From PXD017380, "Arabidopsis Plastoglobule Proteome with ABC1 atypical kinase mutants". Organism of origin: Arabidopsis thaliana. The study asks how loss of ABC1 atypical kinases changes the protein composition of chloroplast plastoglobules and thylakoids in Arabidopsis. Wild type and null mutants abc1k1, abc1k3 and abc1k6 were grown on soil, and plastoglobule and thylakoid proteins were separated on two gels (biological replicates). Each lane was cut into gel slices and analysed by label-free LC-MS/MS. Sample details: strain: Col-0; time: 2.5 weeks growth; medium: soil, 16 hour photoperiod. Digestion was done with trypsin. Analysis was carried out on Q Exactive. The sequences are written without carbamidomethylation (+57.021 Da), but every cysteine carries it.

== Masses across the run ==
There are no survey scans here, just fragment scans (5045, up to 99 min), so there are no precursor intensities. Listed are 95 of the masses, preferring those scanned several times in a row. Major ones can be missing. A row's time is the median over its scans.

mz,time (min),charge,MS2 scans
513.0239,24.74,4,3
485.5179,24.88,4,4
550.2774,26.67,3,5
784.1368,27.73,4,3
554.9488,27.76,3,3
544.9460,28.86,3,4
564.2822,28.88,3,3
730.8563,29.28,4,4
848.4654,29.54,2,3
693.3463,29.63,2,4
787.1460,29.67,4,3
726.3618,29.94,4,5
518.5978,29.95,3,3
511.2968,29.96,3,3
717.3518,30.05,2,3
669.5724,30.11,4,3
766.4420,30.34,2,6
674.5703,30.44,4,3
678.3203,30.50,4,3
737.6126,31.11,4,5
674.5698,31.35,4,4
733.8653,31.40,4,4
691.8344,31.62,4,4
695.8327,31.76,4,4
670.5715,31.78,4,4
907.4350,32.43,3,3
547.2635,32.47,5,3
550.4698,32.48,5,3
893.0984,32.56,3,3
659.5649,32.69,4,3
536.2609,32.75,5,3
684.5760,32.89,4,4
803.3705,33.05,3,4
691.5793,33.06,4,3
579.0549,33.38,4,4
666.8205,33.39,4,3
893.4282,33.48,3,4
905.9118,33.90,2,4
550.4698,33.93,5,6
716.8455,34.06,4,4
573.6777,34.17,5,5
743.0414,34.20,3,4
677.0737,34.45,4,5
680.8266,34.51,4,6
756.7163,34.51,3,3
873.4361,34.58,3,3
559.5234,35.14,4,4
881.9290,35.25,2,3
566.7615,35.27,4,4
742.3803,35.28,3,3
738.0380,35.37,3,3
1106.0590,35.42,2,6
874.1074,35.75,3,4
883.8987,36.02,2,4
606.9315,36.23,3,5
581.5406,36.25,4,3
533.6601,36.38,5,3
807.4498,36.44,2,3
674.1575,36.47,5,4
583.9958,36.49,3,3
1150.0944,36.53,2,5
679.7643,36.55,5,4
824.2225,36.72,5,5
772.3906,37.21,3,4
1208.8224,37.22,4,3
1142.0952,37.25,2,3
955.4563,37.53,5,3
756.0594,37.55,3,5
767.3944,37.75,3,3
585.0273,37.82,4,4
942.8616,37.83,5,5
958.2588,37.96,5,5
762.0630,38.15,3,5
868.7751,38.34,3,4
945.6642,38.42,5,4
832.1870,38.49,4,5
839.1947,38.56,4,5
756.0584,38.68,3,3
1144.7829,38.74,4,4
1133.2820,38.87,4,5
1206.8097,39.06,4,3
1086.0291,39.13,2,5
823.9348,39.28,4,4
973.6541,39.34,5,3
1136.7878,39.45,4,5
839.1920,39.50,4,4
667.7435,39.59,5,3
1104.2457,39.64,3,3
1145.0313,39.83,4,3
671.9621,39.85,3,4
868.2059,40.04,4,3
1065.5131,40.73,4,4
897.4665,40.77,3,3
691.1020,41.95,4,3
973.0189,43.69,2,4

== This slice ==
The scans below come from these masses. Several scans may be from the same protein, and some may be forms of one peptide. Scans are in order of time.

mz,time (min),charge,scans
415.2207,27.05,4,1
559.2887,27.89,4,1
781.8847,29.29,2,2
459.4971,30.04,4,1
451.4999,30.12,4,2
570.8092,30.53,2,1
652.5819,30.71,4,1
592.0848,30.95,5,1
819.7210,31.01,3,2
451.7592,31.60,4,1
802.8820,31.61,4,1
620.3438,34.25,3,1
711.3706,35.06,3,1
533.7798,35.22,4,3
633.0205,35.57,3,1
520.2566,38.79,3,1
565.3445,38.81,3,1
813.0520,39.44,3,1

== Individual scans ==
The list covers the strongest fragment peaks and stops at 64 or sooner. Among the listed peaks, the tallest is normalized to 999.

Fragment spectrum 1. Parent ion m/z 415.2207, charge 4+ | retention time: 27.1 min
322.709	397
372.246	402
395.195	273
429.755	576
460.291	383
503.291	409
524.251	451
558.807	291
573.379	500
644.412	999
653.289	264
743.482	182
Candidate: IHSGEEFDVALKNAK, 0.99
Source protein: Thioredoxin-like protein CDSP32, chloroplastic (CDSP32, Q9SGS4)
Peaks accounted for: 322.709 = y6++, 372.246 = y7++, 429.755 = y8++, 460.291 = y4+, 503.291 = y9++, 524.251 = b5+, 558.807 = y10-H2O++, 573.379 = y5+, 644.412 = y6+, 653.289 = b6+, 743.482 = y7+

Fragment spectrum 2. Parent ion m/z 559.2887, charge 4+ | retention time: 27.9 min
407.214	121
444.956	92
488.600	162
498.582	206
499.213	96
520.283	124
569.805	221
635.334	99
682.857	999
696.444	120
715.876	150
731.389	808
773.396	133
Candidate: ADSVSKNAPPEFQNTKLMTR, 0.90
Source protein: Oxygen-evolving enhancer protein 1-1, chloroplastic (PSBO1, P23321)
Peaks accounted for: 407.214 = y3+, 520.283 = y4+, 569.805 = y9++, 682.857 = y11++, 731.389 = y12++, 773.396 = b8+

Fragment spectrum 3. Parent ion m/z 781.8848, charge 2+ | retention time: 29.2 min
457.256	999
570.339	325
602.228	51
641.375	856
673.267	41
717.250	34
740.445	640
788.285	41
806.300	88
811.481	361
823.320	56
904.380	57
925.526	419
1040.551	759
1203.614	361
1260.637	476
Candidate: GGSTGYDNAVALPAGGR, 0.99
Source protein: Oxygen-evolving enhancer protein 1-1, chloroplastic (PSBO1, P23321) (or a close relative)
Peaks accounted for: 457.256 = y5+, 570.339 = y6+, 641.375 = y7+, 740.445 = y8+, 806.300 = b9-NH3+, 811.481 = y9+, 823.320 = b9+, 904.380 = b10-H2O+, 925.526 = y10+, 1040.551 = y11+, 1203.614 = y12+, 1260.637 = y13+

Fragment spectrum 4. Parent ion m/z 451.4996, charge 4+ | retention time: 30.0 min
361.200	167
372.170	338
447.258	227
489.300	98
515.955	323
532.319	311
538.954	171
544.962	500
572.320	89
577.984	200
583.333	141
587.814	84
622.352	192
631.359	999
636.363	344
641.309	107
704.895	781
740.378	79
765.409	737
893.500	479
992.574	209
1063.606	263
Candidate: AVSHFPTAVKEFKWR, 0.99
Source protein: hypothetical protein (AT9943_LOCUS1391, A0A7G2DTK3)
Peaks accounted for: 361.200 = y2+, 372.170 = int. SHF, 447.258 = y6++, 489.300 = y3+, 515.955 = y12+++, 544.962 = y13+++, 577.984 = y14+++, 622.352 = y10-H2O++, 631.359 = y10++, 636.363 = y4+, 704.895 = y11++, 740.378 = b7+, 765.409 = y5+, 893.500 = y6+, 992.574 = y7+, 1063.606 = y8+

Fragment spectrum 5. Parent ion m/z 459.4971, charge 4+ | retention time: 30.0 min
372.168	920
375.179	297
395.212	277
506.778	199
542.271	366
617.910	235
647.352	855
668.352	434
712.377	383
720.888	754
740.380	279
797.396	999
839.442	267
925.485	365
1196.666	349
Relative to scan 4, this peptide measures about 31.99 Da heavier. Recurring here: scan 4's b7+. Moved by the same mass, divided by the ion's charge: that scan's y4+ to 668.352, y5+ to 797.396, y6+ to 925.485, y10++ to 647.352, y11++ to 720.888.
Candidate: AVSHFPTAVKEFKW[+31.9898]R, 0.85
Source protein: hypothetical protein (AT9943_LOCUS1391, A0A7G2DTK3)
Peaks accounted for: 372.168 = int. SHF, 375.179 = y2-H2O+, 395.212 = y12++++, 542.271 = b5+, 647.352 = y10++, 668.352 = y4+, 712.377 = y11-NH3++, 720.888 = y11++, 740.380 = b7+, 797.396 = y5+, 925.485 = y6+

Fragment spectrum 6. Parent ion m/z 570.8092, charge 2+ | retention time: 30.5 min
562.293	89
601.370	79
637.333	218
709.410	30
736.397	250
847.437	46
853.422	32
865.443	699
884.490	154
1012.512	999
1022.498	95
Candidate: KFEVEGYLR, 0.99
Source protein: protein SLOW GREEN 1, chloroplastic (SG1, Q9LS48)
Peaks accounted for: 562.293 = parent-NH3++, 637.333 = y5+, 736.397 = y6+, 847.437 = y7-H2O+, 865.443 = y7+, 1012.512 = y8+

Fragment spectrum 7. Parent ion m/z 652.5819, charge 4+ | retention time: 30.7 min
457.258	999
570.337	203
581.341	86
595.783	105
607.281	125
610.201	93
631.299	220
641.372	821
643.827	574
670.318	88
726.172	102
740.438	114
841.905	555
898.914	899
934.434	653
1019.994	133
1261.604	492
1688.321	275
Compared with scan 3, the neutral mass is about 1044.54 Da heavier. Recurring here: that scan's y5+, y6+, y7+ and y8+.
Candidate: GSSFLDPKGRGGSTGYDNAVALPAGGR, 0.90
Source protein: Oxygen-evolving enhancer protein 1-1, chloroplastic (PSBO1, P23321) (or a close relative)
Peaks accounted for: 457.258 = y5+, 570.337 = y6+, 607.281 = b6+, 641.372 = y7+, 740.438 = y8+, 841.905 = b17++, 898.914 = b18++, 934.434 = b19++

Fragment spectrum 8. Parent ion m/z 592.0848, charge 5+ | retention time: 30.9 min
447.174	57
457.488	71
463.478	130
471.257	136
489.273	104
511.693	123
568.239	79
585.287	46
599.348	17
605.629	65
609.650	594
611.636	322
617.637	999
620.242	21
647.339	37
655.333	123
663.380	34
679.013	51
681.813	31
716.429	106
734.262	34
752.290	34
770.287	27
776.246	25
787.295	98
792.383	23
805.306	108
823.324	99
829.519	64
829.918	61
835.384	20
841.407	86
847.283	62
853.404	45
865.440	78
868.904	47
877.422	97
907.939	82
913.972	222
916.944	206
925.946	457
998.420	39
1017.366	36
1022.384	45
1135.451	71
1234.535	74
Candidate: none found

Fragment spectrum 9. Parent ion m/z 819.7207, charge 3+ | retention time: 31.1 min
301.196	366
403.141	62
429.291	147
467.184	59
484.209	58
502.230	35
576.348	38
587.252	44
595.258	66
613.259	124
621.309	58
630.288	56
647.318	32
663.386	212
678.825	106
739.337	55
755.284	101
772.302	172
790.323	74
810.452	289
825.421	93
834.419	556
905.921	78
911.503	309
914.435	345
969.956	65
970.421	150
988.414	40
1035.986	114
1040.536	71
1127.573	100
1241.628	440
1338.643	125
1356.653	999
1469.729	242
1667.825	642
Candidate: GTGTANQCPTIDGGSETFSFKPGK, 0.99
Source protein: Oxygen-evolving enhancer protein 1-1, chloroplastic (PSBO1, P23321)
Peaks accounted for: 403.141 = int. NQC, 484.209 = b6-H2O+, 502.230 = b6+, 576.348 = y5+, 613.259 = b7-NH3+, 621.309 = y12++, 630.288 = b7+, 663.386 = y6+, 678.825 = y13++, 772.302 = b8-H2O+, 790.323 = b8+, 810.452 = y7+, 825.421 = y16-H2O++, 834.419 = y16++, 905.921 = y17-NH3++, 911.503 = y8+, 914.435 = y17++, 969.956 = y18-NH3++, 970.421 = b10-H2O+, 988.414 = b10+, 1040.536 = y9+, 1127.573 = y10+, 1241.628 = y12+, 1338.643 = y13-H2O+, 1356.653 = y13+, 1469.729 = y14+, 1667.825 = y16+

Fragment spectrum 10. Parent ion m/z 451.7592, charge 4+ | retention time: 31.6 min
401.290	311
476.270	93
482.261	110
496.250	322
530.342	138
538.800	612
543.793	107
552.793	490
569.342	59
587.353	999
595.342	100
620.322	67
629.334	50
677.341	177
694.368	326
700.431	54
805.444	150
Candidate: GRYVGSGKGELIGEILR, 0.99
Source protein: Thioredoxin-like protein CDSP32, chloroplastic (CDSP32, Q9SGS4)
Peaks accounted for: 401.290 = y3+, 476.270 = b4+, 496.250 = b10++, 530.342 = y4+, 543.793 = b11-H2O++, 552.793 = b11++, 569.342 = y5-H2O+, 587.353 = y5+, 620.322 = b6+, 629.334 = b13-NH3++, 677.341 = b7+, 700.431 = y6+, 805.444 = b8+

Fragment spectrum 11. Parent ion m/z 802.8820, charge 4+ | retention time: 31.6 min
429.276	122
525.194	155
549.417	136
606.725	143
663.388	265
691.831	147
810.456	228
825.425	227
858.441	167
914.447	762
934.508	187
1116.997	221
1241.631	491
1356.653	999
Compared with scan 9, the neutral mass is about 751.36 Da heavier. The peaks in common include that scan's y6+, y7+, y12+, y13+ and y17++.
Candidate: TYMEVKGTGTANQCPTIDGGSETFSFKPGK, 0.60
Source protein: Oxygen-evolving enhancer protein 1-1, chloroplastic (PSBO1, P23321), if the peptide is right
Peaks accounted for: 429.276 = y4+, 525.194 = b4+, 663.388 = y6+, 810.456 = y7+, 825.425 = y16-H2O++, 914.447 = y17++, 1241.631 = y12+, 1356.653 = y13+

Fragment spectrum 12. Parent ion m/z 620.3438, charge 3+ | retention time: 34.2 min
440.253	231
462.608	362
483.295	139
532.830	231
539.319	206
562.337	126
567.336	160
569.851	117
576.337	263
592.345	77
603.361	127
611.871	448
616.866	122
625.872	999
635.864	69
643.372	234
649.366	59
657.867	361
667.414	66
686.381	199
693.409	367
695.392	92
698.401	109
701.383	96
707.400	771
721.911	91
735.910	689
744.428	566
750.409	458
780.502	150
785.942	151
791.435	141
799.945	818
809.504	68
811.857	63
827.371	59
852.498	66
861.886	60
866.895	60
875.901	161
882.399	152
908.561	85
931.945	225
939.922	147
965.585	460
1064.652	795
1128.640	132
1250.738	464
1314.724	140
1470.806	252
Candidate: VPKDVKIQGVWYGQLE, 0.50 or VPKDVKIQGVWYGQIE, 0.50
I/L variants: identical fragment masses.
Source protein: Oxygen-evolving enhancer protein 1-1, chloroplastic (PSBO1, P23321) (or a close relative)
Fragments explained for the first candidate: 440.253 = b4+, 483.295 = b9++, 532.830 = b10++, 539.319 = b5+, 616.866 = b11-H2O++, 625.872 = b11++, 667.414 = b6+, 698.401 = b12-H2O++, 701.383 = y12-H2O++, 707.400 = b12++, 735.910 = b13++, 780.502 = b7+, 791.435 = b14-NH3++, 799.945 = b14++, 908.561 = b8+, 965.585 = b9+, 1064.652 = b10+, 1250.738 = b11+, 1470.806 = b13+

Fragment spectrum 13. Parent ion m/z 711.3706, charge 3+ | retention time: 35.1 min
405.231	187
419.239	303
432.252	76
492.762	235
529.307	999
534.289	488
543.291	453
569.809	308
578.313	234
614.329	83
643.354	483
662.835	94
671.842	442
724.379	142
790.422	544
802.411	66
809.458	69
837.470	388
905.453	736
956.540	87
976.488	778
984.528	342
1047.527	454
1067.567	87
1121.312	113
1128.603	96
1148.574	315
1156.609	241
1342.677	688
Candidate: STHLRELFTAADFNPVSAR, 0.99
Source protein: RRM domain-containing protein (AXX17_At2g31980, A0A178W0G5)
Peaks accounted for: 419.239 = b7++, 432.252 = y4+, 492.762 = b8++, 529.307 = y5+, 534.289 = b9-H2O++, 543.291 = b9++, 569.809 = b10-H2O++, 578.313 = b5-NH3+, 614.329 = b11++, 643.354 = y6+, 662.835 = b12-H2O++, 671.842 = b12++, 724.379 = b6+, 790.422 = y7+, 802.411 = b14++, 837.470 = b7+, 905.453 = y8+, 956.540 = a8+, 976.488 = y9+, 984.528 = b8+, 1047.527 = y10+, 1067.567 = b9-H2O+, 1148.574 = y11+, 1156.609 = b10+, 1342.677 = b12+

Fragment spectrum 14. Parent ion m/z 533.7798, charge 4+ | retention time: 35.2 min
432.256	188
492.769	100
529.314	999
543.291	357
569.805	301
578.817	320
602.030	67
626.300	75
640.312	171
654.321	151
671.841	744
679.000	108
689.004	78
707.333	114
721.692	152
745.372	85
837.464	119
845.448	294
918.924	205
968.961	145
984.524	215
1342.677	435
Same neutral mass as scan 13, at another charge and at about the same time. Shared peaks include that scan's b7+, b8+, b8++, b9++, b12+, b12++, y4+ and y5+.
Candidate: STHLRELFTAADFNPVSAR, 0.90
Source protein: RRM domain-containing protein (AXX17_At2g31980, A0A178W0G5)
Peaks accounted for: 432.256 = y4+, 492.769 = b8++, 529.314 = y5+, 543.291 = b9++, 569.805 = b10-H2O++, 578.817 = b10++, 671.841 = b12++, 707.333 = b6-NH3+, 745.372 = b13++, 837.464 = b7+, 984.524 = b8+, 1342.677 = b12+

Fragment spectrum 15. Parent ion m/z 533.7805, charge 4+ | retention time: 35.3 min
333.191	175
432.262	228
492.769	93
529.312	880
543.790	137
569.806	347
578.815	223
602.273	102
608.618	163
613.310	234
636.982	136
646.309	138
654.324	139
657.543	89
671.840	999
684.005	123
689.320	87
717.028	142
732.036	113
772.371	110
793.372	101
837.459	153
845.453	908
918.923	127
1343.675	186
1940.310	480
The same precursor as scan 14 and at about the same time. Recurring here: that scan's b7+, b8++, b10++, b12++, y4+ and y5+.
Candidate: STHLRELFTAADFNPVSAR, 0.90
Source protein: RRM domain-containing protein (AXX17_At2g31980, A0A178W0G5)
Peaks accounted for: 333.191 = y3+, 432.262 = y4+, 492.769 = b8++, 529.312 = y5+, 569.806 = b10-H2O++, 578.815 = b10++, 671.840 = b12++, 837.459 = b7+

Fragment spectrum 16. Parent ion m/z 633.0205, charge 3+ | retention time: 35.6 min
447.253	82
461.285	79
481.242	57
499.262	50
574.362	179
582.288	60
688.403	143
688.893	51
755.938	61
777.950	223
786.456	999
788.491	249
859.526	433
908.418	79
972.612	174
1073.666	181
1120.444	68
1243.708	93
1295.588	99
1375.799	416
Candidate: GGPNPVSNTTLATILDKAK, 0.90
Source protein: Probable transcriptional regulatory protein At2g25830 (At2g25830, O82314)
Peaks accounted for: 574.362 = y5+, 688.403 = y13++, 777.950 = y15-NH3++, 786.456 = y15++, 788.491 = y7+, 859.526 = y8+, 908.418 = b10-NH3+, 972.612 = y9+, 1073.666 = y10+, 1375.799 = y13+

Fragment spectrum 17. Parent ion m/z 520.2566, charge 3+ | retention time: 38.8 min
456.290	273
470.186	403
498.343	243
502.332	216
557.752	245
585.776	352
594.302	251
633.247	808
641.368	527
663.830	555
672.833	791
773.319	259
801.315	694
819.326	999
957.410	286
Candidate: DVKIQGVWYGQLE, carrying an aluminium ion in place of three protons (+23.958 Da) at an undetermined site, 0.45 or DVKIQGVWYGQIE with an aluminium ion in place of three protons (+23.958 Da) (unlocalised), 0.45
I/L variants: identical fragment masses.
Source protein: Oxygen-evolving enhancer protein 1-1, chloroplastic (PSBO1, P23321) (or a close relative)
Fragments explained for the first candidate: 456.290 = b4+, 470.186 = y4+, 633.247 = y5+, 641.368 = b6+, 663.830 = y11-H2O++, 672.833 = y11++, 801.315 = y6-H2O+, 819.326 = y6+, 957.410 = y8-H2O+

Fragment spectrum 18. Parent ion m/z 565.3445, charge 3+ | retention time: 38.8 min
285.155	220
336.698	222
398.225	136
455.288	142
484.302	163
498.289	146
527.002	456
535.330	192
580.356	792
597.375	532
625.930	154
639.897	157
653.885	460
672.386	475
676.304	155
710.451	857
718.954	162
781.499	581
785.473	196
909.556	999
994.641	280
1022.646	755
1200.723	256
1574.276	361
Candidate: DVRLIIAQIHFLQK, 0.99
Source protein: protein SLOW GREEN 1, chloroplastic (SG1, Q9LS48)
Peaks accounted for: 336.698 = y5++, 455.288 = b8++, 527.002 = y13+++, 535.330 = y4+, 580.356 = b10++, 597.375 = b5+, 653.885 = b11++, 672.386 = y5+, 710.451 = b6+, 781.499 = b7+, 785.473 = y6+, 909.556 = b8+, 1022.646 = b9+

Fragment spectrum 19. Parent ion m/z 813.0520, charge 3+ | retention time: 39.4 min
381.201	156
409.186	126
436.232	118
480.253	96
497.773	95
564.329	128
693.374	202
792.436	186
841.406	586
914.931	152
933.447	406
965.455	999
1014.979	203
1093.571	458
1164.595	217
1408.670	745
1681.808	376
Candidate: GFGFVTM[+15.9949]SSVDEAETAVEKFNR, 0.99
Source protein: 31 kDa ribonucleoprotein, chloroplastic (CP31A, Q04836)
Peaks accounted for: 409.186 = b4+, 436.232 = y3+, 564.329 = y4+, 693.374 = y5+, 792.436 = y6+, 841.406 = y15++, 914.931 = y16++, 933.447 = y17-CH4SO++, 965.455 = y17++, 1014.979 = y18++, 1093.571 = y9+, 1164.595 = y10+, 1408.670 = y12+, 1681.808 = y15+

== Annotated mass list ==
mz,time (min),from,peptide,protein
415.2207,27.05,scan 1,IHSGEEFDVALKNAK,CDSP32
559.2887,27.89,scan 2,ADSVSKNAPPEFQNTKLMTR,PSBO1
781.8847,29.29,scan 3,GGSTGYDNAVALPAGGR,PSBO1 (or a close relative)
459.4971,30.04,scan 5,AVSHFPTAVKEFKW[+31.9898]R,hypothetical protein (A0A7G2DTK3)
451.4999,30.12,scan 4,AVSHFPTAVKEFKWR,hypothetical protein (A0A7G2DTK3)
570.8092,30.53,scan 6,KFEVEGYLR,SG1
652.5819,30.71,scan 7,GSSFLDPKGRGGSTGYDNAVALPAGGR,PSBO1 (or a close relative)
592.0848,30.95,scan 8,unassigned,-
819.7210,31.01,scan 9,GTGTANQCPTIDGGSETFSFKPGK,PSBO1
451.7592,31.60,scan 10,GRYVGSGKGELIGEILR,CDSP32
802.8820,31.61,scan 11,TYMEVKGTGTANQCPTIDGGSETFSFKPGK (uncertain),"PSBO1, if the peptide is right"
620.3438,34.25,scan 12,VPKDVKIQGVWYGQLE (I or L uncertain),PSBO1 (or a close relative)
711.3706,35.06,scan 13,STHLRELFTAADFNPVSAR,RRM domain-containing protein (A0A178W0G5)
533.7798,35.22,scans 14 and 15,STHLRELFTAADFNPVSAR,RRM domain-containing protein (A0A178W0G5)
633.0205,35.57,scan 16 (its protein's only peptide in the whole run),GGPNPVSNTTLATILDKAK,At2g25830 (rests on one peptide)
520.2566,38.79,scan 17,DVKIQGVWYGQLE + an aluminium ion in place of three protons (+23.958 Da) (site open) (I or L uncertain),PSBO1 (or a close relative)
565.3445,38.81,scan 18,DVRLIIAQIHFLQK,SG1
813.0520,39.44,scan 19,GFGFVTM[+15.9949]SSVDEAETAVEKFNR,CP31A

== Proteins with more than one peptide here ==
- Scans 1 and 10: 2 peptides of Thioredoxin-like protein CDSP32, chloroplastic (CDSP32, Q9SGS4). These scans cover residues 78-92 and 278-294 of its 302 residues.
- Scans 2, 3, 7, 9, 12 and 17: 6 peptides of Oxygen-evolving enhancer protein 1-1, chloroplastic (PSBO1, P23321). These scans cover residues 107-130, 147-166, 238-264 and 317-332 of its 332 residues. 4 of the peptides could also come from a close relative. Scan 11 may belong here too.
- Scans 6 and 18: 2 peptides of protein SLOW GREEN 1, chloroplastic (SG1, Q9LS48). These scans cover residues 227-240 and 293-301 of its 316 residues.